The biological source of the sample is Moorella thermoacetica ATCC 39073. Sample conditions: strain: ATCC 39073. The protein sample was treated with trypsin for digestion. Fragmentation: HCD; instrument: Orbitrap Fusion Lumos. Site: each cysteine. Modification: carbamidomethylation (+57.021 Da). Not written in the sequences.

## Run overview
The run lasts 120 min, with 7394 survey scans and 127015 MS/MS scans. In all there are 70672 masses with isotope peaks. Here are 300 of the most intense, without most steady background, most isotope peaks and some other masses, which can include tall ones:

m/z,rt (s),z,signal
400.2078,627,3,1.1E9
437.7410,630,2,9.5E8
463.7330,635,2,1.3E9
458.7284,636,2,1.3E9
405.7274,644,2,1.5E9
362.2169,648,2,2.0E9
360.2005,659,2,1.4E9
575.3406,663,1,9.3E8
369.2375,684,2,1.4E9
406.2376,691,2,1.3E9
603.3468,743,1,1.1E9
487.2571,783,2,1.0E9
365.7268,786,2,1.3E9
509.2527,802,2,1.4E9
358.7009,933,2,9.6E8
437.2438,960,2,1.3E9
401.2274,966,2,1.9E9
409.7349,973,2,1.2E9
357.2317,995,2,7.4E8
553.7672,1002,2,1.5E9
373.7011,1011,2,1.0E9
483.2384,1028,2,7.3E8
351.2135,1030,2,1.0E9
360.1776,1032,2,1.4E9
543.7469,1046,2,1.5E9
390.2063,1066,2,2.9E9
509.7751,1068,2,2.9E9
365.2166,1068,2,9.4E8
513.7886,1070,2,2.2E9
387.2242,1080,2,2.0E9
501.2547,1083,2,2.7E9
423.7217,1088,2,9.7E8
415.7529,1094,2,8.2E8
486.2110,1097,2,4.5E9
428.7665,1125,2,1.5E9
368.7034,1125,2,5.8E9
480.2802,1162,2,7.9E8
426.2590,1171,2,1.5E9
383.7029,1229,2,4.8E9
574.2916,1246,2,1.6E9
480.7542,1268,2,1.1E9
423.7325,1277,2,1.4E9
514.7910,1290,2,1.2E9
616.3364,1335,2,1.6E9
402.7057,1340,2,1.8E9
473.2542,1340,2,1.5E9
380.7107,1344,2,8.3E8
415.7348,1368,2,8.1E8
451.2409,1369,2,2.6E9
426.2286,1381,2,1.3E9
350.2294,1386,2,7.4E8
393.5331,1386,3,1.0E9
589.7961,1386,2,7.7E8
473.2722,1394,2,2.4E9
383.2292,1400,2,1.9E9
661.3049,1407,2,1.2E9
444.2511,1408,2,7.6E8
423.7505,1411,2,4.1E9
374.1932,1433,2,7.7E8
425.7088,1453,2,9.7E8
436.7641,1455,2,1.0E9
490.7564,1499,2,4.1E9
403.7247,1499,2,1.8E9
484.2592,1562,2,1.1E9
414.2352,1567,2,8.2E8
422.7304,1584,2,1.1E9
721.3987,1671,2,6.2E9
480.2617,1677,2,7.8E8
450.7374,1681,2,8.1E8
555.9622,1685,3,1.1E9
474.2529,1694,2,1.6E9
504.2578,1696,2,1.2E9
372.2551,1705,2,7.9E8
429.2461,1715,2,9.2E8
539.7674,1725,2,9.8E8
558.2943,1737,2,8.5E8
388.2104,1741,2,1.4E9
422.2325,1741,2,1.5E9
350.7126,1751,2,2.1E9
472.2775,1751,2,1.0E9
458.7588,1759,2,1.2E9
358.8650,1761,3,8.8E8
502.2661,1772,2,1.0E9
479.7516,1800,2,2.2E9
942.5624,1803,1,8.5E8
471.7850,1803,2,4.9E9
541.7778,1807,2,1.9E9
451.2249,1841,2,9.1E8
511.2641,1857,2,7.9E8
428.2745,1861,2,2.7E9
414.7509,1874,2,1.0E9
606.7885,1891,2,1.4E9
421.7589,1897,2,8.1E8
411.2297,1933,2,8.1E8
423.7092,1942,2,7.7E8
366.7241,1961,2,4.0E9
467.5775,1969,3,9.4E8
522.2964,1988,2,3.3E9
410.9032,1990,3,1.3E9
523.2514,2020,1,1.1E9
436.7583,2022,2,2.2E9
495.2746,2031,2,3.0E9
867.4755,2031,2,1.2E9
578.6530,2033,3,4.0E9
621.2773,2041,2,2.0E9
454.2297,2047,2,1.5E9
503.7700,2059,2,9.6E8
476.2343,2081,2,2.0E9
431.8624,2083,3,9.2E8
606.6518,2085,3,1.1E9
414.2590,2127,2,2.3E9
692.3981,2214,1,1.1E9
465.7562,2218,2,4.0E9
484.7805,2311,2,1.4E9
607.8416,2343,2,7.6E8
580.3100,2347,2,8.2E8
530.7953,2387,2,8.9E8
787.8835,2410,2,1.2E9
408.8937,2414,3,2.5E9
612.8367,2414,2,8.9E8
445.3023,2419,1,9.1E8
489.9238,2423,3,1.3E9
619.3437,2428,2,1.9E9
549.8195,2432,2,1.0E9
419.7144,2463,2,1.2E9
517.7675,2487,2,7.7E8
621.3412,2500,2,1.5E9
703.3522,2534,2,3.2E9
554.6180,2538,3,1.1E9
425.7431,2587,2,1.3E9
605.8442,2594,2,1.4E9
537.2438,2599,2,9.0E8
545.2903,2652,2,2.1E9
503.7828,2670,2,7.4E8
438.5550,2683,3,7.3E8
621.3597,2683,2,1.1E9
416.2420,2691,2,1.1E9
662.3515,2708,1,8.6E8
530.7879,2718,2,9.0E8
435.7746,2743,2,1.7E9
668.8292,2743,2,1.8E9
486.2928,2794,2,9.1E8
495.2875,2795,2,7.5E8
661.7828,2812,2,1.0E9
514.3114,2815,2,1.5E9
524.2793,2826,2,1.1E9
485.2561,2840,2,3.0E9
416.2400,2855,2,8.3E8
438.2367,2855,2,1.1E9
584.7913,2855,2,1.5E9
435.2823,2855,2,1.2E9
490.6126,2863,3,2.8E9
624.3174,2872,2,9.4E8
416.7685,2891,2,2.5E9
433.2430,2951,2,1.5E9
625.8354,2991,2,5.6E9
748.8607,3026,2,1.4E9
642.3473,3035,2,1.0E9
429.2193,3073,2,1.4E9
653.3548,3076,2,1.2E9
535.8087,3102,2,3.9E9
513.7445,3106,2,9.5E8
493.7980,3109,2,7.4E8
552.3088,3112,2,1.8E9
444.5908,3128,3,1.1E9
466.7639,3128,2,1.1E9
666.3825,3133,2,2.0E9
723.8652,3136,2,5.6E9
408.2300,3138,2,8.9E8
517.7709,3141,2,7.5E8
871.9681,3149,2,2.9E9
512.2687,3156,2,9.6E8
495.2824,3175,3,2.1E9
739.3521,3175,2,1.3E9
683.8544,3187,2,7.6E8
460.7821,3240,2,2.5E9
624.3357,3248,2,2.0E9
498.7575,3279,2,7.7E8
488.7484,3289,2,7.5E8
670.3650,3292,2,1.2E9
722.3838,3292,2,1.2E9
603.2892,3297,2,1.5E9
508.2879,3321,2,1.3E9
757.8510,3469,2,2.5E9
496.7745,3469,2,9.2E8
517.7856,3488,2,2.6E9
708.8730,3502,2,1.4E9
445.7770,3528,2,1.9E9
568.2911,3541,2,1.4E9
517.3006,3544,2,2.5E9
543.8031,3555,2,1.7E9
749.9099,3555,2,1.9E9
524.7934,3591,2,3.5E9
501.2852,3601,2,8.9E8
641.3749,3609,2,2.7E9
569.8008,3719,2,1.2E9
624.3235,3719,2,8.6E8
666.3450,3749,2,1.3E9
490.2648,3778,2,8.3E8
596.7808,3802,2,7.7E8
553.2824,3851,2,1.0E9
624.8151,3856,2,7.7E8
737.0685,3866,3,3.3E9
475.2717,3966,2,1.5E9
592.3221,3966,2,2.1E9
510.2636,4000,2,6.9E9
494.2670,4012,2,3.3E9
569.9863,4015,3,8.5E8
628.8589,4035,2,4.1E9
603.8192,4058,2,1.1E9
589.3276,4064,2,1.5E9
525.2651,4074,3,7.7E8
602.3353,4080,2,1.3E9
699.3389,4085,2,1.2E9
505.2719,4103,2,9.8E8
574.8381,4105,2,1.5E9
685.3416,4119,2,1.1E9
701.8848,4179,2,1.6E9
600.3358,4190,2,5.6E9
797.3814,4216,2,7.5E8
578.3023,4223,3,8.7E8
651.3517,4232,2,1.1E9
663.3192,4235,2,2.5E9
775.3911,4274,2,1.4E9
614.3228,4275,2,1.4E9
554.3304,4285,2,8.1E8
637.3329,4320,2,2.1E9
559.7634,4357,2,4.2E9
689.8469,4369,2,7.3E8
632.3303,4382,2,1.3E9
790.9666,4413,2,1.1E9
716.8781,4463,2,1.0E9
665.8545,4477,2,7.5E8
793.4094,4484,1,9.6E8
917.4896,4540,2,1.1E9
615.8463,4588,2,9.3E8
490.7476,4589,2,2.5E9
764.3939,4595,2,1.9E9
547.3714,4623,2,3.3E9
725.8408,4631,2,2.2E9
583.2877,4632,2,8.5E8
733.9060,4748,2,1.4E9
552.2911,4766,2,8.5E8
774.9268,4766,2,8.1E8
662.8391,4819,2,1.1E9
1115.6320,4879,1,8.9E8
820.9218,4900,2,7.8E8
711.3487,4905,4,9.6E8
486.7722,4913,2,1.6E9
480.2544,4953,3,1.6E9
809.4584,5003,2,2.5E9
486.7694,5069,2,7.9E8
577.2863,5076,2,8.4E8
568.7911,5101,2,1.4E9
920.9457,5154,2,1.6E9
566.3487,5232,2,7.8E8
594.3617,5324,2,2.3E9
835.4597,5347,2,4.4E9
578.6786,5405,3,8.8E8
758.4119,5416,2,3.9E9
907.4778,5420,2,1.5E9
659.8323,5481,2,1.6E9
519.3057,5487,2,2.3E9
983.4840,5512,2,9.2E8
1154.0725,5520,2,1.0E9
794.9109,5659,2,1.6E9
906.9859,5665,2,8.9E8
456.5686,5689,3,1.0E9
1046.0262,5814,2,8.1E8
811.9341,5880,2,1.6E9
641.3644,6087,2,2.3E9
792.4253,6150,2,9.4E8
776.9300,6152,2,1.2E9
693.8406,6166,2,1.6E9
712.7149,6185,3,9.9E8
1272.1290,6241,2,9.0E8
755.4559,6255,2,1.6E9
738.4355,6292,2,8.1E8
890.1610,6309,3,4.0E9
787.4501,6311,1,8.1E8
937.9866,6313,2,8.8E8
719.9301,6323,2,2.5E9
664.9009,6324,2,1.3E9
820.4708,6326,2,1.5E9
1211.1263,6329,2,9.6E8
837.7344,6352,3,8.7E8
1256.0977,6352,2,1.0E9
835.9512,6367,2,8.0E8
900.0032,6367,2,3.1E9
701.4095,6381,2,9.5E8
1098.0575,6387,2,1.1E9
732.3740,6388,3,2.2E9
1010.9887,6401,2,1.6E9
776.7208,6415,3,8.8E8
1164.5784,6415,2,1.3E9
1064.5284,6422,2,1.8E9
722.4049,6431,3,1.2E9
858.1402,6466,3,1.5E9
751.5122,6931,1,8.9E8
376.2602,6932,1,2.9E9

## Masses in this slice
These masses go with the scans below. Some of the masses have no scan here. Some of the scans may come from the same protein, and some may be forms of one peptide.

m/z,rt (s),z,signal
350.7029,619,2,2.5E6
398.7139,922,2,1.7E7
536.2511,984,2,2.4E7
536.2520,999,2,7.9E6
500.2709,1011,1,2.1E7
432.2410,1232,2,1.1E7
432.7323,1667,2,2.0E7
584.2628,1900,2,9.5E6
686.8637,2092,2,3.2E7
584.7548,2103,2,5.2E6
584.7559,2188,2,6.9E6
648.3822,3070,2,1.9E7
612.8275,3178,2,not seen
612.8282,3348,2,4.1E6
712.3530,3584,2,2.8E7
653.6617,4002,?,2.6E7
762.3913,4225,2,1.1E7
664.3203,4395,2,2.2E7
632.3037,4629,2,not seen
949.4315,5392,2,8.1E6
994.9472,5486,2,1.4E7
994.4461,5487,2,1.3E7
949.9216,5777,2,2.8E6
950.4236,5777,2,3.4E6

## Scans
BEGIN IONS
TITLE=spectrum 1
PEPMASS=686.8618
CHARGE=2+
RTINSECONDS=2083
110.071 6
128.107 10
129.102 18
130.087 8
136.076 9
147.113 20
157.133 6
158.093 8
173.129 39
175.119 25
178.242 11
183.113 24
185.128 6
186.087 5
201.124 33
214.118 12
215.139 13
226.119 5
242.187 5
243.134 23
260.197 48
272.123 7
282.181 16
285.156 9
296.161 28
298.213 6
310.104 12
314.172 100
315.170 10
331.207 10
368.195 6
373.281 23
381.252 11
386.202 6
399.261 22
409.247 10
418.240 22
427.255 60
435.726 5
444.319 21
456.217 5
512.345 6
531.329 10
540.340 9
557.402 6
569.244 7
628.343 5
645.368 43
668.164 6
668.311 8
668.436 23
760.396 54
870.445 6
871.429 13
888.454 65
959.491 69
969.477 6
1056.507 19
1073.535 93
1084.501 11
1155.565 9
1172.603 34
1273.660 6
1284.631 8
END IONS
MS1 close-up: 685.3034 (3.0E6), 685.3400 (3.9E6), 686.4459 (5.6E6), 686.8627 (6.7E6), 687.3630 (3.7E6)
Assigned peaks: 175.119 -> y1 +R, 331.207 -> y3 +GV, 418.240 -> y4 +S, 531.329 -> y5 +L, 645.368 -> y6 +N, 760.396 -> y7 +D, 888.454 -> y8 +Q, 959.491 -> y9 +A, 1073.535 -> y10 +N, 1172.603 -> y11 +V, 1273.660 -> y12 +T, 201.124 -> b2 +VT, 158.093 -> y1-NH3, 628.343 -> y6-NH3, 870.445 -> y8-H2O, 871.429 -> y8-NH3, 435.726 -> y8-H2O++, 1056.507 -> y10-NH3, 183.113 -> b2-H2O, 282.181 -> b3-H2O, 173.129 -> a2, 186.087 -> int(NA), 214.118 -> int(VN), 285.156 -> int(VNA), 386.202 -> int(TVNA)
Peptide call: VTVNAQDNLSGVR
Confidence in the match: almost certain
From: Uncharacterized protein (Moth_0343, Q2RLL2)

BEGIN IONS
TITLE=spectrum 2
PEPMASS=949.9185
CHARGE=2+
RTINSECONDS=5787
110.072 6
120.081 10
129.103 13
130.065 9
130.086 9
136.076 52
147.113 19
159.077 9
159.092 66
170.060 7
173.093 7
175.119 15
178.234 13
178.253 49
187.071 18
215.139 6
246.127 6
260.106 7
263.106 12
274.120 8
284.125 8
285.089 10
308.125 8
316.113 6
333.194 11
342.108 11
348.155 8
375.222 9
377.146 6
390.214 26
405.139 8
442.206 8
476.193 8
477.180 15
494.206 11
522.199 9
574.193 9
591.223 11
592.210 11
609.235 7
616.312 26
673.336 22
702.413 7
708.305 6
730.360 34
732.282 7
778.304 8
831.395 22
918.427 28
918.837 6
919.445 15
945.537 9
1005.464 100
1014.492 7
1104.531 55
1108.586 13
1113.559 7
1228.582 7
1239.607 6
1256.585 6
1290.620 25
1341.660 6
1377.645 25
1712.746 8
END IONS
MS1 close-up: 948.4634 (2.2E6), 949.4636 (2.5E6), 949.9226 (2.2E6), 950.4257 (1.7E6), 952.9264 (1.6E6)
Assigned peaks: 147.113 -> y1 +K, 333.194 -> y2 +W, 390.214 -> y3 +G, 616.312 -> y5 +PE, 673.336 -> y6 +G, 730.360 -> y7 +G, 831.395 -> y8 +T, 918.427 -> y9 +S, 1005.464 -> y10 +S, 1104.531 -> y11 +V, 1290.620 -> y12 +W, 1377.645 -> y13 +S, 1712.746 -> y16 +N[Deamidated]GY, 522.199 -> b4, 609.235 -> b5 +S, 129.103 -> y1-H2O, 130.086 -> y1-NH3, 285.089 -> b2-NH3, 342.108 -> b3-NH3, 591.223 -> b5-H2O, 592.210 -> b5-NH3, 274.120 -> a2, 494.206 -> a4, 159.077 -> int(TG), 187.071 -> int(EG), 284.125 -> int(GPE), 308.125 -> int(GYS), 136.076 -> immonium Y, 159.092 -> immonium W
Peptide call: WN[Deamidated]GYSWVSSTGGPEGWK
Confidence in the match: almost certain
From: Uncharacterized protein (Moth_0343, Q2RLL2)

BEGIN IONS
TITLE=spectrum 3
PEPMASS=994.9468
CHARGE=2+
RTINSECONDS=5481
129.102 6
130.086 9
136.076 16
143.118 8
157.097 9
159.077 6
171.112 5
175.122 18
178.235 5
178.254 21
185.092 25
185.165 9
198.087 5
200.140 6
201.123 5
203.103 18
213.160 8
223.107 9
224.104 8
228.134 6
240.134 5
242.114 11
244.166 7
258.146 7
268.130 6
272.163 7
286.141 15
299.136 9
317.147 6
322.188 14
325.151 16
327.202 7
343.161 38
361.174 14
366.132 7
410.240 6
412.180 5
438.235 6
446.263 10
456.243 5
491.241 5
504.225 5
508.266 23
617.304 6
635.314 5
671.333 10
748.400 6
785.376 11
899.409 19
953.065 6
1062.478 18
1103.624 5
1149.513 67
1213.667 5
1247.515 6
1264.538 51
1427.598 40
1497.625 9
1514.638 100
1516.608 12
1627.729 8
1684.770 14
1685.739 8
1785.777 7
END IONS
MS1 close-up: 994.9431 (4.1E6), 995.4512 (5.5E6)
Assigned peaks: 175.122 -> y1 +R, 322.188 -> y2 +F, 508.266 -> y3 +W, 671.333 -> y4 +Y, 785.376 -> y5 +N, 899.409 -> y6 +N, 1062.478 -> y7 +Y, 1149.513 -> y8 +S, 1264.538 -> y9 +D, 1427.598 -> y10 +Y, 1514.638 -> y11 +S, 1627.729 -> y12 +I, 1684.770 -> y13 +G, 1785.777 -> y14 +T, 203.103 -> b2 +TT, 361.174 -> b4 +TG, 491.241 -> y3-NH3, 1247.515 -> y9-NH3, 1497.625 -> y11-NH3, 185.092 -> b2-H2O, 286.141 -> b3-H2O, 343.161 -> b4-H2O, 456.243 -> b5-H2O, 143.118 -> int(GI-CO), 159.077 -> int(TG), 171.112 -> int(GI), 201.123 -> int(IS), 240.134 -> int(GIS-H2O), 258.146 -> int(GIS), 272.163 -> int(TGI), 366.132 -> int(SYD), 136.076 -> immonium Y
Peptide call: TTTGISYDSYNNYWFR via the M+1 peak
Confidence in the match: almost certain
From: Uncharacterized protein (Moth_0343, Q2RLL2)

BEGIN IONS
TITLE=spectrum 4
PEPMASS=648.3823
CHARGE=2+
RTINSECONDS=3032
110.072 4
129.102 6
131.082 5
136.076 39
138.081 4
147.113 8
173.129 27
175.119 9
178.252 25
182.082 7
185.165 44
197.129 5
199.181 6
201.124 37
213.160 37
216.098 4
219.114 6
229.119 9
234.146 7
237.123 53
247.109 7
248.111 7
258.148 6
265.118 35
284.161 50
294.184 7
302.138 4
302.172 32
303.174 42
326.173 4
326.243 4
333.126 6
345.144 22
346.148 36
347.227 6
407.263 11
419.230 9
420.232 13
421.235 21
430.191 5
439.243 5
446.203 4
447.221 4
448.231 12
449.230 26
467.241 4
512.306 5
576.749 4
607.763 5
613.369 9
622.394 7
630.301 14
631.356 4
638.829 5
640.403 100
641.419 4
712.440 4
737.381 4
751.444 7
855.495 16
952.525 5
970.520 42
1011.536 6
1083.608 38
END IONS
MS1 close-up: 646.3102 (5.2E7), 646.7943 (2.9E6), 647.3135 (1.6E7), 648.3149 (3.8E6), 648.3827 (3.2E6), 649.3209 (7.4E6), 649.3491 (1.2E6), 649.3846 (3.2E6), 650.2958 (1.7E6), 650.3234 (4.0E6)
Assigned peaks: 147.113 -> y1 +K, 234.146 -> y2 +S, 347.227 -> y3 +I, 640.403 -> y6 +PPV, 855.495 -> y8 +SQ, 970.520 -> y9 +D, 1083.608 -> y10 +I, 213.160 -> b2 +VL, 326.243 -> b3 +I, 129.102 -> y1-H2O, 622.394 -> y6-H2O, 185.165 -> a2, 294.184 -> int(PPV), 407.263 -> int(PPVI)
Peptide call: VLIDSQPPVISK
Confidence in the match: almost certain
From: Uncharacterized protein (Moth_0343, Q2RLL2)

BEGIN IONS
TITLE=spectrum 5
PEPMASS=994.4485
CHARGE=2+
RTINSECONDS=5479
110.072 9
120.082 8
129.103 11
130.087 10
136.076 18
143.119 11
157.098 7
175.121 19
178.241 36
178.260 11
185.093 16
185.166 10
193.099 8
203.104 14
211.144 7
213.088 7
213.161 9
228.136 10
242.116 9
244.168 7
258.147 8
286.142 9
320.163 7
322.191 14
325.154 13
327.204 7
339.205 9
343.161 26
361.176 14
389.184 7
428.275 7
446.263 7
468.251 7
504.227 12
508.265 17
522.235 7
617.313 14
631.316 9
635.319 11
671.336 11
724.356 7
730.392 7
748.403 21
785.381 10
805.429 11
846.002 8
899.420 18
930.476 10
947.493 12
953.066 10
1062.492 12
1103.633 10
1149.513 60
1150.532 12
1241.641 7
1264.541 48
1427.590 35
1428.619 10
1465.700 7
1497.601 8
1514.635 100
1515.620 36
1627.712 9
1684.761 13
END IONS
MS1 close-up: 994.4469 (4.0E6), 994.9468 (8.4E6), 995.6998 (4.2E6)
Assigned peaks: 175.121 -> y1 +R, 322.191 -> y2 +F, 508.265 -> y3 +W, 671.336 -> y4 +Y, 785.381 -> y5 +N, 899.420 -> y6 +N, 1062.492 -> y7 +Y, 1149.513 -> y8 +S, 1264.541 -> y9 +D, 1427.590 -> y10 +Y, 1514.635 -> y11 +S, 1627.712 -> y12 +I, 1684.761 -> y13 +G, 203.104 -> b2 +TT, 361.176 -> b4 +TG, 724.356 -> b7 +ISY, 1497.601 -> y11-NH3, 185.093 -> b2-H2O, 286.142 -> b3-H2O, 343.161 -> b4-H2O, 258.147 -> int(GIS), 120.082 -> immonium F, 136.076 -> immonium Y
Peptide call: TTTGISYDSYNNYWFR
Confidence in the match: almost certain
From: Uncharacterized protein (Moth_0343, Q2RLL2)

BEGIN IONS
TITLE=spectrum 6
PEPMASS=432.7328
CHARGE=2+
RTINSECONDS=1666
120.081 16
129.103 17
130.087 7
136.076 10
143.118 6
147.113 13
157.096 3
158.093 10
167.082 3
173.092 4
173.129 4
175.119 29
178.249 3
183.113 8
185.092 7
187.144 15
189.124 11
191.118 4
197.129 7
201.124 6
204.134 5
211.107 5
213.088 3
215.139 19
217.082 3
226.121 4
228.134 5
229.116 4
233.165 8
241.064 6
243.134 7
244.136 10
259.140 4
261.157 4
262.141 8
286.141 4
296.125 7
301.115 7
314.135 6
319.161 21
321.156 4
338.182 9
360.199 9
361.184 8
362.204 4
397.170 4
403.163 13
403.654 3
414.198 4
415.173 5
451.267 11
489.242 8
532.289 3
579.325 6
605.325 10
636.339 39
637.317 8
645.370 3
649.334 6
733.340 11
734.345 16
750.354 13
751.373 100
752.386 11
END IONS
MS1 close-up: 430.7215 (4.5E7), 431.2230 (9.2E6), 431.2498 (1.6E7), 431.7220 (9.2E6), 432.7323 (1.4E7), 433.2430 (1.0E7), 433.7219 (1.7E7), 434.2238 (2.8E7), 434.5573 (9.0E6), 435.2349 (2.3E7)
Assigned peaks: 175.119 -> y1 +R, 338.182 -> y2 +Y, 451.267 -> y3 +I, 579.325 -> y4 +Q, 751.373 -> y6 +N[Deamidated]G, 229.116 -> b2 +LN[Deamidated], 286.141 -> b3 +G, 414.198 -> b4 +Q, 158.093 -> y1-NH3, 321.156 -> y2-NH3, 734.345 -> y6-NH3, 211.107 -> b2-H2O, 397.170 -> b4-NH3, 201.124 -> a2, 301.115 -> int(N[Deamidated]GQ), 136.076 -> immonium Y
Peptide call: LN[Deamidated]GQIYR
Confidence in the match: almost certain
From: Uncharacterized protein (Moth_0343, Q2RLL2)

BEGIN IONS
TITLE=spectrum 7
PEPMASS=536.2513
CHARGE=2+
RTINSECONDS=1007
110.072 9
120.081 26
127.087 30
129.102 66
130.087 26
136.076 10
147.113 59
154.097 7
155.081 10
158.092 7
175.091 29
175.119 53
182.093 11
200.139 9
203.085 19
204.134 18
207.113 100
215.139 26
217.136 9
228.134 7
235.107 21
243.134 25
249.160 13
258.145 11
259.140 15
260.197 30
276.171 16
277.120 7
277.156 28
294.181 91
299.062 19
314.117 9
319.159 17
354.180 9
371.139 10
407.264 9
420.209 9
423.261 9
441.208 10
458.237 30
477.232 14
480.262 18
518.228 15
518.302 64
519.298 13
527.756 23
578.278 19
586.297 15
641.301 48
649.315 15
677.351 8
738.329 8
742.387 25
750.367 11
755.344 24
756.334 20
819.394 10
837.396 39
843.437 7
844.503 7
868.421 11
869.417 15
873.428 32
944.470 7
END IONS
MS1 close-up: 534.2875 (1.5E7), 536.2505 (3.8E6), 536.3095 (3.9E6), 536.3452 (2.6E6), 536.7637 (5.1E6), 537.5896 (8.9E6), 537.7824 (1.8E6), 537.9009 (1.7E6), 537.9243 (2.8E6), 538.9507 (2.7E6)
Assigned peaks: 147.113 -> y1 +K, 204.134 -> y2 +G, 319.159 -> y3 +D, 420.209 -> y4 +T, 477.232 -> y5 +G, 578.278 -> y6 +T, 649.315 -> y7 +A, 750.367 -> y8 +T, 837.396 -> y9 +S, 235.107 -> b2 +SF, 129.102 -> y1-H2O, 130.087 -> y1-NH3, 207.113 -> a2, 120.081 -> immonium F
Peptide call: SFSTATGTDGK
Confidence in the match: almost certain
From: Uncharacterized protein (Moth_0343, Q2RLL2)

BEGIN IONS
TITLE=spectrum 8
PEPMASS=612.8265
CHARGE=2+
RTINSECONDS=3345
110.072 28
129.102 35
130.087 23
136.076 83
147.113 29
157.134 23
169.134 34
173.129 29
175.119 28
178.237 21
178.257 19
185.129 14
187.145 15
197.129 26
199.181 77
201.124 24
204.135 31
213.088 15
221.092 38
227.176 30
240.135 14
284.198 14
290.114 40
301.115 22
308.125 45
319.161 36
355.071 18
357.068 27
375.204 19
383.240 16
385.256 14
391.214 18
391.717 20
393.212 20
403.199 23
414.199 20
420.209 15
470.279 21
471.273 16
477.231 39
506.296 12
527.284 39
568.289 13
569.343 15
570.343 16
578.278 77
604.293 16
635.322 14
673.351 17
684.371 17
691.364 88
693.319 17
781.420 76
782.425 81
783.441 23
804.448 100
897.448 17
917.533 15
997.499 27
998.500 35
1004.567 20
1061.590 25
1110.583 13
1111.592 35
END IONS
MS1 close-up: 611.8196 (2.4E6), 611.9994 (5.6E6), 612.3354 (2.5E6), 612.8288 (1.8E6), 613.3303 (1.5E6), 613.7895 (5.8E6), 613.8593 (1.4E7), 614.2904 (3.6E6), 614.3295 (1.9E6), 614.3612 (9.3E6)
Assigned peaks: 147.113 -> y1 +K, 204.135 -> y2 +G, 319.161 -> y3 +D, 420.209 -> y4 +T, 477.231 -> y5 +G, 578.278 -> y6 +T, 691.364 -> y7 +L, 804.448 -> y8 +L, 917.533 -> y9 +I, 1004.567 -> y10 +S, 1061.590 -> y11 +G, 221.092 -> b2 +YG, 308.125 -> b3 +S, 129.102 -> y1-H2O, 130.087 -> y1-NH3, 673.351 -> y7-H2O, 290.114 -> b3-H2O, 403.199 -> b4-H2O, 136.076 -> immonium Y
Peptide call: YGSILLTGTDGK
Confidence in the match: almost certain
From: Uncharacterized protein (Moth_0343, Q2RLL2)

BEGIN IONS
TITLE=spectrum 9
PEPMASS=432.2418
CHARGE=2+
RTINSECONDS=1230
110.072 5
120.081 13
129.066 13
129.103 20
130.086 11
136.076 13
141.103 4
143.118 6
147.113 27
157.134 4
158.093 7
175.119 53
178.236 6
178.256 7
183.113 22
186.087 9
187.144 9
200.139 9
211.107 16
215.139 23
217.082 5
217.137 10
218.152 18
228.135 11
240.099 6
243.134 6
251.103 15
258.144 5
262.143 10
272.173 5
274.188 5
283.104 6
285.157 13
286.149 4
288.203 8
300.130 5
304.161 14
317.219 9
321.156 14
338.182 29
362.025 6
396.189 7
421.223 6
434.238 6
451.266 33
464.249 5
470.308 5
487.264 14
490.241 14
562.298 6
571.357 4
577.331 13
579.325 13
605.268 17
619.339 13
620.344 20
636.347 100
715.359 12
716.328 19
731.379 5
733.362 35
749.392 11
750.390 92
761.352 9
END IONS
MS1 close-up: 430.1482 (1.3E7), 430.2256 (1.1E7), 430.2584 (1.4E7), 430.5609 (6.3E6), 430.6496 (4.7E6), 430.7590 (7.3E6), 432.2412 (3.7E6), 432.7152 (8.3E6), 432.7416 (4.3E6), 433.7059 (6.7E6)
Relative to scan 6, the neutral mass is about 0.98 Da lighter. Shared peaks include that scan's y1, y2, y3 and y4. Moved by the same mass: that scan's b2 to 228.135, b3 to 285.157, y6 to 750.390.
Assigned peaks: 175.119 -> y1 +R, 338.182 -> y2 +Y, 451.266 -> y3 +I, 579.325 -> y4 +Q, 636.347 -> y5 +G, 750.390 -> y6 +N, 228.135 -> b2 +LN, 285.157 -> b3 +G, 158.093 -> y1-NH3, 321.156 -> y2-NH3, 434.238 -> y3-NH3, 562.298 -> y4-NH3, 733.362 -> y6-NH3, 211.107 -> b2-NH3, 396.189 -> b4-NH3, 200.139 -> a2, 186.087 -> int(GQ), 300.130 -> int(NGQ), 136.076 -> immonium Y
Peptide call: LNGQIYR
Confidence in the match: almost certain
From: Uncharacterized protein (Moth_0343, Q2RLL2)

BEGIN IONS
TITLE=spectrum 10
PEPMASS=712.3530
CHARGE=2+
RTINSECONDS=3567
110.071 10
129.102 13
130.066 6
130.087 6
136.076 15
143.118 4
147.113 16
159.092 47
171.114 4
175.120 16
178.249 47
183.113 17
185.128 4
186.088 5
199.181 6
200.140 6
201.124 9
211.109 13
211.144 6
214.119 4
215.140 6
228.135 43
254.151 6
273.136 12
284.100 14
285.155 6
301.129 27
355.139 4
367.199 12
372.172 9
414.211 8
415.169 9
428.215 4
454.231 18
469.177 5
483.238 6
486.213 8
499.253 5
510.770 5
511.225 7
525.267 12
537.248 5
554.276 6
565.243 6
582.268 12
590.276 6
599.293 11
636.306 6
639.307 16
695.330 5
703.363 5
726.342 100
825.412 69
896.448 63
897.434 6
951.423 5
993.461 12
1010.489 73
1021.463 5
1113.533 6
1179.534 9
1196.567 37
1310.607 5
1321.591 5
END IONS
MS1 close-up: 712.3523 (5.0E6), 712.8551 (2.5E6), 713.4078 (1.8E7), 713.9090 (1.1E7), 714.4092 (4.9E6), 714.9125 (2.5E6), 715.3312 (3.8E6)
Assigned peaks: 147.113 -> y1 +K, 367.199 -> y3 +GY, 454.231 -> y4 +S, 525.267 -> y5 +A, 639.307 -> y6 +N, 726.342 -> y7 +S, 825.412 -> y8 +V, 896.448 -> y9 +A, 1010.489 -> y10 +N, 1196.567 -> y11 +W, 1310.607 -> y12 +N, 228.135 -> b2 +LN, 414.211 -> b3 +W, 599.293 -> b5 +NA, 129.102 -> y1-H2O, 130.087 -> y1-NH3, 993.461 -> y10-NH3, 1179.534 -> y11-NH3, 590.276 -> y11-NH3++, 211.109 -> b2-NH3, 511.225 -> b4-NH3, 582.268 -> b5-NH3, 200.140 -> a2, 143.118 -> int(AV-CO), 171.114 -> int(AV), 186.088 -> int(NA), 273.136 -> int(NW-CO), 285.155 -> int(NAV), 301.129 -> int(NW), 415.169 -> int(NWN), 486.213 -> int(NWNA), 136.076 -> immonium Y, 159.092 -> immonium W
Peptide call: LNWNAVSNASGYK
Confidence in the match: almost certain
From: Uncharacterized protein (Moth_0343, Q2RLL2)

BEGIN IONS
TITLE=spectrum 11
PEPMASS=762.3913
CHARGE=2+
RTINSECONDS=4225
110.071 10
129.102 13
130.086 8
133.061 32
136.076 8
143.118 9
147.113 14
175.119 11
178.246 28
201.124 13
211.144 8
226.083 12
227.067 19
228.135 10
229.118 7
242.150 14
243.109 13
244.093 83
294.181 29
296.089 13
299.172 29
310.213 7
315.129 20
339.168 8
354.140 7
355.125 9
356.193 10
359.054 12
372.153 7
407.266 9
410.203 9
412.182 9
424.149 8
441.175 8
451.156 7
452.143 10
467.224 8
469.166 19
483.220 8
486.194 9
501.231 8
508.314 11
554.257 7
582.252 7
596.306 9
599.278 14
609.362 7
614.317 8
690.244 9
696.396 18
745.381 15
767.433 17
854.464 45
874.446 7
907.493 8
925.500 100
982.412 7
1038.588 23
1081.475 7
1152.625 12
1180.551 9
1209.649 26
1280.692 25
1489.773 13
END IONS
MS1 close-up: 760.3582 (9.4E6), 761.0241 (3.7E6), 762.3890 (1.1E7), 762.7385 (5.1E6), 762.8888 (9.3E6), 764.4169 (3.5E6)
Assigned peaks: 147.113 -> y1 +K, 294.181 -> y2 +F, 407.266 -> y3 +I, 508.314 -> y4 +T, 609.362 -> y5 +T, 696.396 -> y6 +S, 767.433 -> y7 +A, 854.464 -> y8 +S, 925.500 -> y9 +A, 1038.588 -> y10 +I, 1152.625 -> y11 +N, 1209.649 -> y12 +G, 1280.692 -> y13 +A, 244.093 -> b2 +DQ, 315.129 -> b3 +A, 372.153 -> b4 +G, 486.194 -> b5 +N, 599.278 -> b6 +I, 129.102 -> y1-H2O, 130.086 -> y1-NH3, 907.493 -> y9-H2O, 226.083 -> b2-H2O, 227.067 -> b2-NH3, 354.140 -> b4-H2O, 355.125 -> b4-NH3, 469.166 -> b5-NH3, 582.252 -> b6-NH3, 228.135 -> int(NI), 243.109 -> int(AGN), 299.172 -> int(NIA), 356.193 -> int(AGNI)
Peptide call: DQAGNIASASTTIFK
Confidence in the match: almost certain
From: Uncharacterized protein (Moth_0343, Q2RLL2)

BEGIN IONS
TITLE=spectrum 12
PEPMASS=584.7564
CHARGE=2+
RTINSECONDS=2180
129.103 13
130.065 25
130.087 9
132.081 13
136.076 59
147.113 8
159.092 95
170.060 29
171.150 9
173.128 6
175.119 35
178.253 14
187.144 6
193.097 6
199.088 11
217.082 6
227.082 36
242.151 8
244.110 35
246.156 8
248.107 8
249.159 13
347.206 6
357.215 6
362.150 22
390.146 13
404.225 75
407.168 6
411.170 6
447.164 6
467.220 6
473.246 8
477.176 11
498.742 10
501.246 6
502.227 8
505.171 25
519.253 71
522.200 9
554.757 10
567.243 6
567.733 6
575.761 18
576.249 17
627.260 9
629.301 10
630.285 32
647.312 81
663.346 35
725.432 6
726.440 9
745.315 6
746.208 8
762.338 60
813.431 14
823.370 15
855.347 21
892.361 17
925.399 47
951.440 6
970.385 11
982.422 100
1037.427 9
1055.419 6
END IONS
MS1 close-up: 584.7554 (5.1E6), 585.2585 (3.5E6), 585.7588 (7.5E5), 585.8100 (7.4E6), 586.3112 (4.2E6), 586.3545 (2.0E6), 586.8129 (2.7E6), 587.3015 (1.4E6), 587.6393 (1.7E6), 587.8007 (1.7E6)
Assigned peaks: 175.119 -> y1 +R, 246.156 -> y2 +A, 347.206 -> y3 +T, 404.225 -> y4 +G, 519.253 -> y5 +N[Deamidated], 647.312 -> y6 +Q, 762.338 -> y7 +D, 925.399 -> y8 +Y, 982.422 -> y9 +G, 244.110 -> b2 +WG, 407.168 -> b3 +Y, 522.200 -> b4 +D, 501.246 -> y5-H2O, 502.227 -> y5-NH3, 629.301 -> y6-H2O, 630.285 -> y6-NH3, 745.315 -> y7-NH3, 136.076 -> immonium Y, 159.092 -> immonium W
Peptide call: WGYDQN[Deamidated]GTAR
Confidence in the match: almost certain
From: Uncharacterized protein (Moth_0343, Q2RLL2)

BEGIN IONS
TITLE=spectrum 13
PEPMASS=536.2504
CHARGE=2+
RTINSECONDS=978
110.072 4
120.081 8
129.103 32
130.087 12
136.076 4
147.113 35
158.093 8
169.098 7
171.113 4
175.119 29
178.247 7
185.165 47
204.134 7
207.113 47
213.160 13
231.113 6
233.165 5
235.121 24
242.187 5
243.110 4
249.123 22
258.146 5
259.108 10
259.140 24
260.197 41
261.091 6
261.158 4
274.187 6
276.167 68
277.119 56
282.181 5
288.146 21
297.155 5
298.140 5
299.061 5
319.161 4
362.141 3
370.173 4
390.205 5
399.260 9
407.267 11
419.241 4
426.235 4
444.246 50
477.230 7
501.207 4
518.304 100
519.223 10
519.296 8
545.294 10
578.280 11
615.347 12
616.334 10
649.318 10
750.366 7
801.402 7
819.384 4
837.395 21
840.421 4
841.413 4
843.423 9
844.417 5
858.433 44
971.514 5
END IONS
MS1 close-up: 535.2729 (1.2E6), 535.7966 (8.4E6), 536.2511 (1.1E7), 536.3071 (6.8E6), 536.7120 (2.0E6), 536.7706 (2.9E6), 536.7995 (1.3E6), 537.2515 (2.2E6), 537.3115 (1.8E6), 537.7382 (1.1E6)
Same precursor as scan 7 and at about the same time. The peaks in common include that scan's y1, y2, y3, y5, y6, y7, y8 and y9.
Assigned peaks: 147.113 -> y1 +K, 204.134 -> y2 +G, 319.161 -> y3 +D, 477.230 -> y5 +GT, 578.280 -> y6 +T, 649.318 -> y7 +A, 750.366 -> y8 +T, 837.395 -> y9 +S, 129.103 -> y1-H2O, 130.087 -> y1-NH3, 819.384 -> y9-H2O, 207.113 -> a2, 120.081 -> immonium F
Peptide call: SFSTATGTDGK
Confidence in the match: almost certain
From: Uncharacterized protein (Moth_0343, Q2RLL2)
Apparently also in the isolation window: VLGGQATPAEK (2+, m/z 535.80): 213.160 -> b2, 444.246 -> y4, 545.294 -> y5, 616.334 -> y6, 858.433 -> y9, 971.514 -> y10

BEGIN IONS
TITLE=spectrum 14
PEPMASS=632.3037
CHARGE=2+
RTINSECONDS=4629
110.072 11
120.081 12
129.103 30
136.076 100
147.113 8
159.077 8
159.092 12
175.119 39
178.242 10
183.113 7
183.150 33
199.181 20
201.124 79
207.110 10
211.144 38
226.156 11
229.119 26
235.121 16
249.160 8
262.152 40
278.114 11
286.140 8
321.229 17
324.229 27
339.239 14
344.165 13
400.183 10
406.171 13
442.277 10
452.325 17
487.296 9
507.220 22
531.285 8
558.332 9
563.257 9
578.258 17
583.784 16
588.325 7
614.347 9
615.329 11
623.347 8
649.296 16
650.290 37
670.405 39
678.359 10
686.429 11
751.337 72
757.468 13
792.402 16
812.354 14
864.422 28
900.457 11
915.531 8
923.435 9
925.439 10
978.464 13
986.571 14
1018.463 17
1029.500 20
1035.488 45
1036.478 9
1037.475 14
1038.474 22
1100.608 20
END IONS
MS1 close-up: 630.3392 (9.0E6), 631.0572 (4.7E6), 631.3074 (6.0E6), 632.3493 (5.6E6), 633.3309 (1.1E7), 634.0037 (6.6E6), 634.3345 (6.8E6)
Assigned peaks: 175.119 -> y1 +R, 262.152 -> y2 +S, 563.257 -> y4 +WD, 650.290 -> y5 +S, 751.337 -> y6 +T, 864.422 -> y7 +L, 978.464 -> y8 +N, 1035.488 -> y9 +G, 229.119 -> b2 +DL, 286.140 -> b3 +G, 400.183 -> b4 +N, 1018.463 -> y9-NH3, 201.124 -> a2, 159.092 -> immonium W
Peptide call: DLGNLTSWDSR
Confidence in the match: almost certain
From: Uncharacterized protein (Moth_0343, Q2RLL2)

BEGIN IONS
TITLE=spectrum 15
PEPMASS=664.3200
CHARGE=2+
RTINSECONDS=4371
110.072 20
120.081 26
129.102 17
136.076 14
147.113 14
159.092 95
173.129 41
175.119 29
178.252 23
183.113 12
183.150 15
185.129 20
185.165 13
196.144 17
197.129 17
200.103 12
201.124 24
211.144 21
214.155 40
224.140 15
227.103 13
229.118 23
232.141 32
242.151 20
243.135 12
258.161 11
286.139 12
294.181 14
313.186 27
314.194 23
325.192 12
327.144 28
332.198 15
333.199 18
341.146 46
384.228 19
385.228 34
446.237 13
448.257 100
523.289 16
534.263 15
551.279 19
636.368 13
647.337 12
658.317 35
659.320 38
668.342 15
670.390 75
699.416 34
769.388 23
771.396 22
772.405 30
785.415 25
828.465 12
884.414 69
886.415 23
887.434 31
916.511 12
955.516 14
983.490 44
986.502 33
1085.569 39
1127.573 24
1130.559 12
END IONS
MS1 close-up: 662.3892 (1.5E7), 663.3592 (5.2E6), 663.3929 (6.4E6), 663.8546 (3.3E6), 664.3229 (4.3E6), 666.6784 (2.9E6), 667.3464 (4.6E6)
Assigned peaks: 147.113 -> y1 +K, 294.181 -> y2 +F, 448.257 -> y4 +PG, 668.342 -> y6 +GY, 769.388 -> y7 +T, 884.414 -> y8 +D, 983.490 -> y9 +V, 129.102 -> y1-H2O, 327.144 -> b3-H2O, 120.081 -> immonium F, 136.076 -> immonium Y, 159.092 -> immonium W
Peptide call: ASWVDTGYPGFK
Confidence in the match: almost certain
From: Uncharacterized protein (Moth_0343, Q2RLL2)

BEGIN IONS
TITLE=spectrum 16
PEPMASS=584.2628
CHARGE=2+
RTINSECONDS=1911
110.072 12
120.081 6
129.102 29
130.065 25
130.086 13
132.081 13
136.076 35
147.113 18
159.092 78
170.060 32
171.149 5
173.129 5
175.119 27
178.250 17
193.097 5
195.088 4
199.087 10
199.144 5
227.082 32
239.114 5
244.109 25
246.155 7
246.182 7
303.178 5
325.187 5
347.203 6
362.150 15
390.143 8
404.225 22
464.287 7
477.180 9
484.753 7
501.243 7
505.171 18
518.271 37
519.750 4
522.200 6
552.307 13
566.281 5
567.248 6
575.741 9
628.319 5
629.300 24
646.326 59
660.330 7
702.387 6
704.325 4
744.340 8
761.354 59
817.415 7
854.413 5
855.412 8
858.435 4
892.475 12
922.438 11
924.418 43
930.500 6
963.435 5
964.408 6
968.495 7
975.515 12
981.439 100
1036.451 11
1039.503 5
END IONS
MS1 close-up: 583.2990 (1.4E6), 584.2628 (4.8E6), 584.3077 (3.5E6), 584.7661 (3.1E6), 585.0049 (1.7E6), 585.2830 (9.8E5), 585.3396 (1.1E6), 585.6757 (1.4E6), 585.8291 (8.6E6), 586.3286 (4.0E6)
Relative to scan 12, the neutral mass is about 0.99 Da lighter. Shared peaks include scan 12's b2, b4, y1, y2, y3 and y4. Shifted by that mass: scan 12's y5 to 518.271, y6 to 646.326, y7 to 761.354, y8 to 924.418, y9 to 981.439.
Assigned peaks: 175.119 -> y1 +R, 246.155 -> y2 +A, 347.203 -> y3 +T, 404.225 -> y4 +G, 518.271 -> y5 +N, 646.326 -> y6 +Q, 761.354 -> y7 +D, 924.418 -> y8 +Y, 981.439 -> y9 +G, 244.109 -> b2 +WG, 522.200 -> b4 +YD, 501.243 -> y5-NH3, 628.319 -> y6-H2O, 629.300 -> y6-NH3, 744.340 -> y7-NH3, 963.435 -> y9-H2O, 964.408 -> y9-NH3, 575.741 -> precursor-NH3++, 136.076 -> immonium Y, 159.092 -> immonium W
Peptide call: WGYDQNGTAR
Confidence in the match: almost certain
From: Uncharacterized protein (Moth_0343, Q2RLL2)
Apparently also in the isolation window: KM[Oxidation]EAIDFAVK (2+, m/z 584.31): 147.113 -> y1, 246.182 -> y2, 464.287 -> y4, 704.325 -> b6, 892.475 -> y8, 922.438 -> b8

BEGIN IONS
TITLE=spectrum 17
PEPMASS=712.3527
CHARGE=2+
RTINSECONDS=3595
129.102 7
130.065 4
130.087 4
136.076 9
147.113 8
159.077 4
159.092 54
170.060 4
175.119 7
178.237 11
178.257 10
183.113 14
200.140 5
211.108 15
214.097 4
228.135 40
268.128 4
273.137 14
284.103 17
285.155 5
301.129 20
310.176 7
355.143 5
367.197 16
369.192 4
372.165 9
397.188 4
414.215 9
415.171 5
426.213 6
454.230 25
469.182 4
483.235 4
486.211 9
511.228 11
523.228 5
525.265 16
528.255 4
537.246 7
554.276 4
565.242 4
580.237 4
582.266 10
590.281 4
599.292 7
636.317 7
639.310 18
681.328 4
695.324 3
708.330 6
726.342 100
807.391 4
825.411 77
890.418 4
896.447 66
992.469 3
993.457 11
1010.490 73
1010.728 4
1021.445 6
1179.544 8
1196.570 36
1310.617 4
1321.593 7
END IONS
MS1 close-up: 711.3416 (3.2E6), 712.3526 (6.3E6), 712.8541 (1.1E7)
The same precursor as scan 10 and at about the same time. Recurring here: that scan's y5, y6, y7, y8, y9, y10, y11 and y12.
Assigned peaks: 147.113 -> y1 +K, 310.176 -> y2 +Y, 367.197 -> y3 +G, 454.230 -> y4 +S, 525.265 -> y5 +A, 639.310 -> y6 +N, 726.342 -> y7 +S, 825.411 -> y8 +V, 896.447 -> y9 +A, 1010.490 -> y10 +N, 1196.570 -> y11 +W, 1310.617 -> y12 +N, 228.135 -> b2 +LN, 414.215 -> b3 +W, 528.255 -> b4 +N, 599.292 -> b5 +A, 129.102 -> y1-H2O, 130.087 -> y1-NH3, 708.330 -> y7-H2O, 993.457 -> y10-NH3, 1179.544 -> y11-NH3, 590.281 -> y11-NH3++, 211.108 -> b2-NH3, 397.188 -> b3-NH3, 511.228 -> b4-NH3, 582.266 -> b5-NH3, 200.140 -> a2, 159.077 -> int(AS), 273.137 -> int(NW-CO), 285.155 -> int(NAV), 301.129 -> int(NW), 372.165 -> int(WNA), 415.171 -> int(NWN), 486.211 -> int(NWNA), 136.076 -> immonium Y, 159.092 -> immonium W
Peptide call: LNWNAVSNASGYK
Confidence in the match: almost certain
From: Uncharacterized protein (Moth_0343, Q2RLL2)

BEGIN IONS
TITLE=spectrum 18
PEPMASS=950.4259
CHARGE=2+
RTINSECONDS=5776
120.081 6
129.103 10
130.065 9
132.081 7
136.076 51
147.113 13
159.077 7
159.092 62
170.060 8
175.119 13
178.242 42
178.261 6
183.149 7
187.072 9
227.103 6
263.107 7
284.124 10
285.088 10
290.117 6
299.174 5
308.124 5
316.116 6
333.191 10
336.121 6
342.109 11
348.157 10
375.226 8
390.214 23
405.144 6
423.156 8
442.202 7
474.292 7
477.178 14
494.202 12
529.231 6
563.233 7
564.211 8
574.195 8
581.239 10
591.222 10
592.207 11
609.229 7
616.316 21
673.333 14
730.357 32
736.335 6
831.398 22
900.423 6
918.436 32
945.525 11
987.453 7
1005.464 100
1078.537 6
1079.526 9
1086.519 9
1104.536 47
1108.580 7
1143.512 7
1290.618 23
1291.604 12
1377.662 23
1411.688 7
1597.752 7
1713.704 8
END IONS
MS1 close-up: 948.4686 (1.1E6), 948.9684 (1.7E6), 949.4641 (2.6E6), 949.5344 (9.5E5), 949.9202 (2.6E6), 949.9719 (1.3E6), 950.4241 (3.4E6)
Assigned peaks: 147.113 -> y1 +K, 333.191 -> y2 +W, 390.214 -> y3 +G, 616.316 -> y5 +PE, 673.333 -> y6 +G, 730.357 -> y7 +G, 831.398 -> y8 +T, 918.436 -> y9 +S, 1005.464 -> y10 +S, 1104.536 -> y11 +V, 1290.618 -> y12 +W, 1377.662 -> y13 +S, 1597.752 -> y15 +GY, 609.229 -> b5, 129.103 -> y1-H2O, 900.423 -> y9-H2O, 987.453 -> y10-H2O, 1086.519 -> y11-H2O, 285.088 -> b2-NH3, 342.109 -> b3-NH3, 591.222 -> b5-H2O, 592.207 -> b5-NH3, 581.239 -> a5, 159.077 -> int(TG), 187.072 -> int(EG), 227.103 -> int(PE), 284.124 -> int(GPE), 290.117 -> int(GYS-H2O), 308.124 -> int(GYS), 336.121 -> int(N[Deamidated]GY), 494.202 -> int(GYSW), 136.076 -> immonium Y, 159.092 -> immonium W
Peptide call: WN[Deamidated]GYSWVSSTGGPEGWK via the M+1 peak
Confidence in the match: highly likely
From: Uncharacterized protein (Moth_0343, Q2RLL2)

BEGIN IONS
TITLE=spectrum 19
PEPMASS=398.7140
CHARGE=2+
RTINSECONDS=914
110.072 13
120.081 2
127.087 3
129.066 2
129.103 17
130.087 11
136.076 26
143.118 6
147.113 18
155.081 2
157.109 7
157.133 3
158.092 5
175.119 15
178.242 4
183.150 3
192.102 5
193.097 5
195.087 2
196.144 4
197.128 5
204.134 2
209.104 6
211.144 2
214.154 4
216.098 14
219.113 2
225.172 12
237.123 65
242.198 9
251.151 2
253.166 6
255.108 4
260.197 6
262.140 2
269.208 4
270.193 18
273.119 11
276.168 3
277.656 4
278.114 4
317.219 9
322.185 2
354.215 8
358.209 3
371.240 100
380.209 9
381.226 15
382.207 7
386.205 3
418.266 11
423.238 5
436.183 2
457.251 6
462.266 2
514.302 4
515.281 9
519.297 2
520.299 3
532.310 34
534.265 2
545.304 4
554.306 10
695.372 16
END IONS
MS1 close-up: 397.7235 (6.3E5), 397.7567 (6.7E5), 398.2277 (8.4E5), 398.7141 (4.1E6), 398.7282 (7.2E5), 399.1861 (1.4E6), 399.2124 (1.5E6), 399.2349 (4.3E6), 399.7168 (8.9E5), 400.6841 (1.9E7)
Assigned peaks: 147.113 -> y1 +K, 260.197 -> y2 +I, 317.219 -> y3 +G, 418.266 -> y4 +T, 532.310 -> y5 +N, 695.372 -> y6 +Y, 129.103 -> y1-H2O, 130.087 -> y1-NH3, 514.302 -> y5-H2O, 515.281 -> y5-NH3, 237.123 -> a2, 255.108 -> int(NTG-H2O), 273.119 -> int(NTG), 386.205 -> int(NTGI), 436.183 -> int(YNTG), 136.076 -> immonium Y
Peptide call: TYNTGIK
Confidence in the match: almost certain
From: Uncharacterized protein (Moth_0343, Q2RLL2)

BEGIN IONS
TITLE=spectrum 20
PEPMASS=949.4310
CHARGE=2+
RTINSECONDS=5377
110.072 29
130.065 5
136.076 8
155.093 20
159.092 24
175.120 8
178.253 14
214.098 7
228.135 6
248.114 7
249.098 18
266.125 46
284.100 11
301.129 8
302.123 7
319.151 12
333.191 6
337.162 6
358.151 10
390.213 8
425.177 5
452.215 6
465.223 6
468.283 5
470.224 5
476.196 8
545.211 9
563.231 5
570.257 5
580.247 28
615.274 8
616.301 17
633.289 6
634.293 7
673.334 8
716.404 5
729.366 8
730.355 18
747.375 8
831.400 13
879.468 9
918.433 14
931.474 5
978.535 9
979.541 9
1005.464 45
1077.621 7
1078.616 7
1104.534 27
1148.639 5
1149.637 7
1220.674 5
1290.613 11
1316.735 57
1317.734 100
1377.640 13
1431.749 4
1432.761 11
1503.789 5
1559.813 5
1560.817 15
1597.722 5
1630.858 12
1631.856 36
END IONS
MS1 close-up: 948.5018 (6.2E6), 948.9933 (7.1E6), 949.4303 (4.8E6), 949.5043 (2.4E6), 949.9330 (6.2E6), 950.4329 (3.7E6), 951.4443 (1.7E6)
Compared with scan 2, this peptide measures about 0.97 Da lighter. The peaks in common include scan 2's y6, y7, y8, y9, y10, y11, y12 and y13.
Assigned peaks: 333.191 -> y2 +WK, 390.213 -> y3 +G, 616.301 -> y5 +PE, 673.334 -> y6 +G, 730.355 -> y7 +G, 831.400 -> y8 +T, 918.433 -> y9 +S, 1005.464 -> y10 +S, 1104.534 -> y11 +V, 1290.613 -> y12 +W, 1377.640 -> y13 +S, 1597.722 -> y15 +GY, 301.129 -> b2 +WN, 358.151 -> b3 +G, 284.100 -> b2-NH3, 136.076 -> immonium Y, 159.092 -> immonium W
Peptide call: WNGYSWVSSTGGPEGWK
Confidence in the match: almost certain
From: Uncharacterized protein (Moth_0343, Q2RLL2)

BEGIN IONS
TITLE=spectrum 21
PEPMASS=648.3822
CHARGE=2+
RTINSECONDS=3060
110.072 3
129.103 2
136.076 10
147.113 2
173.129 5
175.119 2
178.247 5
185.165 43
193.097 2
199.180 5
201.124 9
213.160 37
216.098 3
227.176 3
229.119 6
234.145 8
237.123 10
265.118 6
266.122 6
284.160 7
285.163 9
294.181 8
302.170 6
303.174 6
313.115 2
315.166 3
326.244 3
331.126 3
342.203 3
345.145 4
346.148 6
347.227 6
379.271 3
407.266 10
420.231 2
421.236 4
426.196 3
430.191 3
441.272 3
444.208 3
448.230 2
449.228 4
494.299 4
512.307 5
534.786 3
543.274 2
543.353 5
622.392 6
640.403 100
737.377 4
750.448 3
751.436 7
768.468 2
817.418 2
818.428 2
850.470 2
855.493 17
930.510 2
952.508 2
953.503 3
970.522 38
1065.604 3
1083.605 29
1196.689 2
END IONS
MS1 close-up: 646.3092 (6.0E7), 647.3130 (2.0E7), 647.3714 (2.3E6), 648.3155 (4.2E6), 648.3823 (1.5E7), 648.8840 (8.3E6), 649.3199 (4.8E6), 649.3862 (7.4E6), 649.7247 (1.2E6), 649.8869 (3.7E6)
The same precursor as scan 4 and at about the same time. Shared peaks include that scan's b3, y1, y2, y3, y6, y8, y9 and y10.
Assigned peaks: 147.113 -> y1 +K, 234.145 -> y2 +S, 347.227 -> y3 +I, 543.353 -> y5 +PV, 640.403 -> y6 +P, 768.468 -> y7 +Q, 855.493 -> y8 +S, 970.522 -> y9 +D, 1083.605 -> y10 +I, 1196.689 -> y11 +L, 213.160 -> b2 +VL, 326.244 -> b3 +I, 441.272 -> b4 +D, 850.470 -> b8, 129.103 -> y1-H2O, 622.392 -> y6-H2O, 750.448 -> y7-H2O, 751.436 -> y7-NH3, 952.508 -> y9-H2O, 953.503 -> y9-NH3, 1065.604 -> y10-H2O, 185.165 -> a2, 173.129 -> int(IS-CO), 199.180 -> int(LI-CO), 201.124 -> int(IS), 216.098 -> int(SQ), 227.176 -> int(LI), 229.119 -> int(ID), 294.181 -> int(PPV), 313.115 -> int(DSQ-H2O), 331.126 -> int(DSQ), 342.203 -> int(LID), 407.266 -> int(PPVI), 444.208 -> int(IDSQ), 494.299 -> int(PPVIS)
Peptide call: VLIDSQPPVISK
Confidence in the match: almost certain
From: Uncharacterized protein (Moth_0343, Q2RLL2)

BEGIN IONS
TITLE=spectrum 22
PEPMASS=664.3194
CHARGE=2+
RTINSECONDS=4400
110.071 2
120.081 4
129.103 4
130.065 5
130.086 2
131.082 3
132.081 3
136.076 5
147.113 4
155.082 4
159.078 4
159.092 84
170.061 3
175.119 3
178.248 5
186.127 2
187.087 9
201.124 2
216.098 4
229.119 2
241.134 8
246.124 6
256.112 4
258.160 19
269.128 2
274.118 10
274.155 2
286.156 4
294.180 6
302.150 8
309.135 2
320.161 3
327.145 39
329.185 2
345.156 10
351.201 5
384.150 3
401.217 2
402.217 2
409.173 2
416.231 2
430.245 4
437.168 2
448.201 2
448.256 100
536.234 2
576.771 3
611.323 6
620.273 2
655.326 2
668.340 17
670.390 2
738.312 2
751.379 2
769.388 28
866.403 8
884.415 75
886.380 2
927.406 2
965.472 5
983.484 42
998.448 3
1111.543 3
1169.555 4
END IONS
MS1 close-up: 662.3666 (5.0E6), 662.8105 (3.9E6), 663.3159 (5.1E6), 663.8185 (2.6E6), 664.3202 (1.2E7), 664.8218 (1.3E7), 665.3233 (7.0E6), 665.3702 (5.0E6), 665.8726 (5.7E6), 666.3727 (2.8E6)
The same precursor as scan 15 and at about the same time. Recurring here: scan 15's y1, y2, y4, y6, y7, y8 and y9.
Assigned peaks: 147.113 -> y1 +K, 294.180 -> y2 +F, 351.201 -> y3 +G, 448.256 -> y4 +P, 611.323 -> y5 +Y, 668.340 -> y6 +G, 769.388 -> y7 +T, 884.415 -> y8 +D, 983.484 -> y9 +V, 1169.555 -> y10 +W, 159.078 -> b2 +AS, 345.156 -> b3 +W, 129.103 -> y1-H2O, 130.086 -> y1-NH3, 430.245 -> y4-H2O, 751.379 -> y7-H2O, 866.403 -> y8-H2O, 965.472 -> y9-H2O, 576.771 -> y10-NH3++, 327.145 -> b3-H2O, 131.082 -> a2, 155.082 -> int(PG), 246.124 -> int(SW-CO), 258.160 -> int(WV-CO), 274.118 -> int(SW), 286.156 -> int(WV), 302.150 -> int(PGF), 437.168 -> int(DTGY), 120.081 -> immonium F, 136.076 -> immonium Y, 159.092 -> immonium W
Peptide call: ASWVDTGYPGFK
Confidence in the match: almost certain
From: Uncharacterized protein (Moth_0343, Q2RLL2)

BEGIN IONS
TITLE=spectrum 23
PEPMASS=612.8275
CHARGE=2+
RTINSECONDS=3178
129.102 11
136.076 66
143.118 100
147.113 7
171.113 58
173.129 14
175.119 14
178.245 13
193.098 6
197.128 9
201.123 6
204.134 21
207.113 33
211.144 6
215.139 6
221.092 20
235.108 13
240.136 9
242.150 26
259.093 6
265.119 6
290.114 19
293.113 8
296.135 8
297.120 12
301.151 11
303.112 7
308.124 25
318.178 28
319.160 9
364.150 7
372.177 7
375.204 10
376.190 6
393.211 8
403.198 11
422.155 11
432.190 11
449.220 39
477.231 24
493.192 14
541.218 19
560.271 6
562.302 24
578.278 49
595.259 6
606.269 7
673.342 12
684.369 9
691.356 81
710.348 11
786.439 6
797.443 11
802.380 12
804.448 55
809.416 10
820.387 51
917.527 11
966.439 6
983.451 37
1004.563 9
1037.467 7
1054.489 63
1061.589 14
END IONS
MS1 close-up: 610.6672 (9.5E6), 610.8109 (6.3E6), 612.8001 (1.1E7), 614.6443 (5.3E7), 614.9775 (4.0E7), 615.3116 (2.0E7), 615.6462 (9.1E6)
Same precursor as scan 8, but 3 min earlier. Shared peaks include that scan's y3, y5, y6, y7, y8, y9, y10 and y11.
Assigned peaks: 147.113 -> y1 +K, 204.134 -> y2 +G, 319.160 -> y3 +D, 477.231 -> y5 +GT, 578.278 -> y6 +T, 691.356 -> y7 +L, 804.448 -> y8 +L, 917.527 -> y9 +I, 1004.563 -> y10 +S, 1061.589 -> y11 +G, 221.092 -> b2 +YG, 308.124 -> b3 +S, 129.102 -> y1-H2O, 301.151 -> y3-H2O, 560.271 -> y6-H2O, 786.439 -> y8-H2O, 290.114 -> b3-H2O, 403.198 -> b4-H2O, 193.098 -> a2, 136.076 -> immonium Y
Peptide call: YGSILLTGTDGK
Confidence in the match: almost certain
From: Uncharacterized protein (Moth_0343, Q2RLL2)
Apparently also in the isolation window: AVAYEEIMNGK (2+, m/z 612.80): 171.113 -> b2, 242.150 -> b3, 318.178 -> y3, 449.220 -> y4, 562.302 -> y5, 820.387 -> y7, 983.451 -> y8, 1054.489 -> y9

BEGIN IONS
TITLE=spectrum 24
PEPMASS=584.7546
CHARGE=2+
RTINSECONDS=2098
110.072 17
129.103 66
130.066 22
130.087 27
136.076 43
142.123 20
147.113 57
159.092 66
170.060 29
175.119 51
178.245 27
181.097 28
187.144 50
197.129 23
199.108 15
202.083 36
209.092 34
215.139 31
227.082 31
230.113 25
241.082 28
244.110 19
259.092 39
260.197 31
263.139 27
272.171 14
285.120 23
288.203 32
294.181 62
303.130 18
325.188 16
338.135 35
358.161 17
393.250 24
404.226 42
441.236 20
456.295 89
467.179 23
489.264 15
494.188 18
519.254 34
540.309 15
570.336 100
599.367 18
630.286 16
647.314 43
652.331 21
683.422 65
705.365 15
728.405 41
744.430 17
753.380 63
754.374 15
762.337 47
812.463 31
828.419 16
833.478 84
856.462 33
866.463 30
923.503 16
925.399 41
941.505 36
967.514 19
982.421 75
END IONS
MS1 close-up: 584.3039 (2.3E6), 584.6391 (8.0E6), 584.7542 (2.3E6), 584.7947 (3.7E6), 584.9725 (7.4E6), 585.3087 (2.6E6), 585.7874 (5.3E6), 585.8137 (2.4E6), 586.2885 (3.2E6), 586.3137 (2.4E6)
Same precursor as scan 12. Recurring here: that scan's b2, y1, y4, y5, y6, y7, y8 and y9.
Assigned peaks: 175.119 -> y1 +R, 404.226 -> y4 +GTA, 519.254 -> y5 +N[Deamidated], 647.314 -> y6 +Q, 762.337 -> y7 +D, 925.399 -> y8 +Y, 982.421 -> y9 +G, 244.110 -> b2 +WG, 630.286 -> y6-NH3, 230.113 -> int(GTA), 136.076 -> immonium Y, 159.092 -> immonium W
Peptide call: WGYDQN[Deamidated]GTAR
Confidence in the match: almost certain
From: Uncharacterized protein (Moth_0343, Q2RLL2)

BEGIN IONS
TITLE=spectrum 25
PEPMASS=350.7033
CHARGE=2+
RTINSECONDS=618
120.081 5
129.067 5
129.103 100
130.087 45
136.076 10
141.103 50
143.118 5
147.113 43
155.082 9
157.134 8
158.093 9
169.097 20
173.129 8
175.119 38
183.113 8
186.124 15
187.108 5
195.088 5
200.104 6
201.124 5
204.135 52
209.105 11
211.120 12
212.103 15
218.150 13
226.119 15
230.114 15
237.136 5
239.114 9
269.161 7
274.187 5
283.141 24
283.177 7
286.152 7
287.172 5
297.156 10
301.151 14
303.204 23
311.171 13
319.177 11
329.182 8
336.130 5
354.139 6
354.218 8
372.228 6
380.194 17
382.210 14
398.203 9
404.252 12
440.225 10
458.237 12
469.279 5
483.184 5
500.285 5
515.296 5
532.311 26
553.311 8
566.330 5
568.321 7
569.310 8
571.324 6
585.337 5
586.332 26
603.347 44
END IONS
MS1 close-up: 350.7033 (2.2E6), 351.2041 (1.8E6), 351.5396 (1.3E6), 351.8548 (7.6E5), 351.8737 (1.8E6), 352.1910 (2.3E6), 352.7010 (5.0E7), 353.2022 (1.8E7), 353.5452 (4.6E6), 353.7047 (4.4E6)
Assigned peaks: 147.113 -> y1 +K, 204.135 -> y2 +G, 303.204 -> y3 +V, 404.252 -> y4 +T, 532.311 -> y6 +GA, 603.347 -> y7 +A, 169.097 -> b2 +PA, 226.119 -> b3 +G, 297.156 -> b4 +A, 398.203 -> b5 +T, 129.103 -> y1-H2O, 130.087 -> y1-NH3, 186.124 -> y2-H2O, 187.108 -> y2-NH3, 585.337 -> y7-H2O, 380.194 -> b5-H2O, 141.103 -> a2, 269.161 -> a4, 129.067 -> int(AG), 173.129 -> int(TV-CO), 183.113 -> int(TV-H2O), 200.104 -> int(AGA), 201.124 -> int(TV), 212.103 -> int(GAT-H2O), 230.114 -> int(GAT), 301.151 -> int(AGAT), 329.182 -> int(GATV)
Peptide call: PAGATVGK
Confidence in the match: almost certain
From: Uncharacterized protein (Moth_0343, Q2RLL2)

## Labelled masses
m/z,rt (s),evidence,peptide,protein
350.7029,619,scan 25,PAGATVGK,Uncharacterized protein (Q2RLL2)
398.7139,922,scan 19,TYNTGIK,Uncharacterized protein (Q2RLL2)
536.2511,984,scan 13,SFSTATGTDGK,Uncharacterized protein (Q2RLL2)
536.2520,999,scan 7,SFSTATGTDGK,Uncharacterized protein (Q2RLL2)
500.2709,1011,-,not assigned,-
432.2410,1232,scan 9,LNGQIYR,Uncharacterized protein (Q2RLL2)
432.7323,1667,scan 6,LN[Deamidated]GQIYR,Uncharacterized protein (Q2RLL2)
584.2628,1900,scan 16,WGYDQNGTAR,Uncharacterized protein (Q2RLL2)
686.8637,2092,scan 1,VTVNAQDNLSGVR,Uncharacterized protein (Q2RLL2)
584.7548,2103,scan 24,WGYDQN[Deamidated]GTAR,Uncharacterized protein (Q2RLL2)
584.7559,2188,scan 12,WGYDQN[Deamidated]GTAR,Uncharacterized protein (Q2RLL2)
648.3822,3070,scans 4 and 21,VLIDSQPPVISK,Uncharacterized protein (Q2RLL2)
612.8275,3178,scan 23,YGSILLTGTDGK,Uncharacterized protein (Q2RLL2)
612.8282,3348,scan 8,YGSILLTGTDGK,Uncharacterized protein (Q2RLL2)
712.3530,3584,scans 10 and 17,LNWNAVSNASGYK,Uncharacterized protein (Q2RLL2)
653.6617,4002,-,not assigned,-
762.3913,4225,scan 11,DQAGNIASASTTIFK,Uncharacterized protein (Q2RLL2)
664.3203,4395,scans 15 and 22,ASWVDTGYPGFK,Uncharacterized protein (Q2RLL2)
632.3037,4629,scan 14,DLGNLTSWDSR,Uncharacterized protein (Q2RLL2)
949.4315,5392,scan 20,WNGYSWVSSTGGPEGWK,Uncharacterized protein (Q2RLL2)
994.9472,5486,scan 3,TTTGISYDSYNNYWFR via the M+1 peak,Uncharacterized protein (Q2RLL2)
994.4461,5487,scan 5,TTTGISYDSYNNYWFR,Uncharacterized protein (Q2RLL2)
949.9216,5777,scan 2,WN[Deamidated]GYSWVSSTGGPEGWK,Uncharacterized protein (Q2RLL2)
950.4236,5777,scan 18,WN[Deamidated]GYSWVSSTGGPEGWK via the M+1 peak,Uncharacterized protein (Q2RLL2)

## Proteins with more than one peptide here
- Scans 1, 2, 3, 4, 5, 6, 7, 8, 9, 10, 11, 12, 13, 14, 15, 16, 17, 18, 19, 20, 21, 22, 23, 24 and 25: 14 peptides of Uncharacterized protein (Moth_0343, Q2RLL2). These scans cover residues 43-66, 113-120, 182-216, 220-229, 397-409, 422-432, 473-488, 535-554, 818-829 and 898-912 of its 913 residues.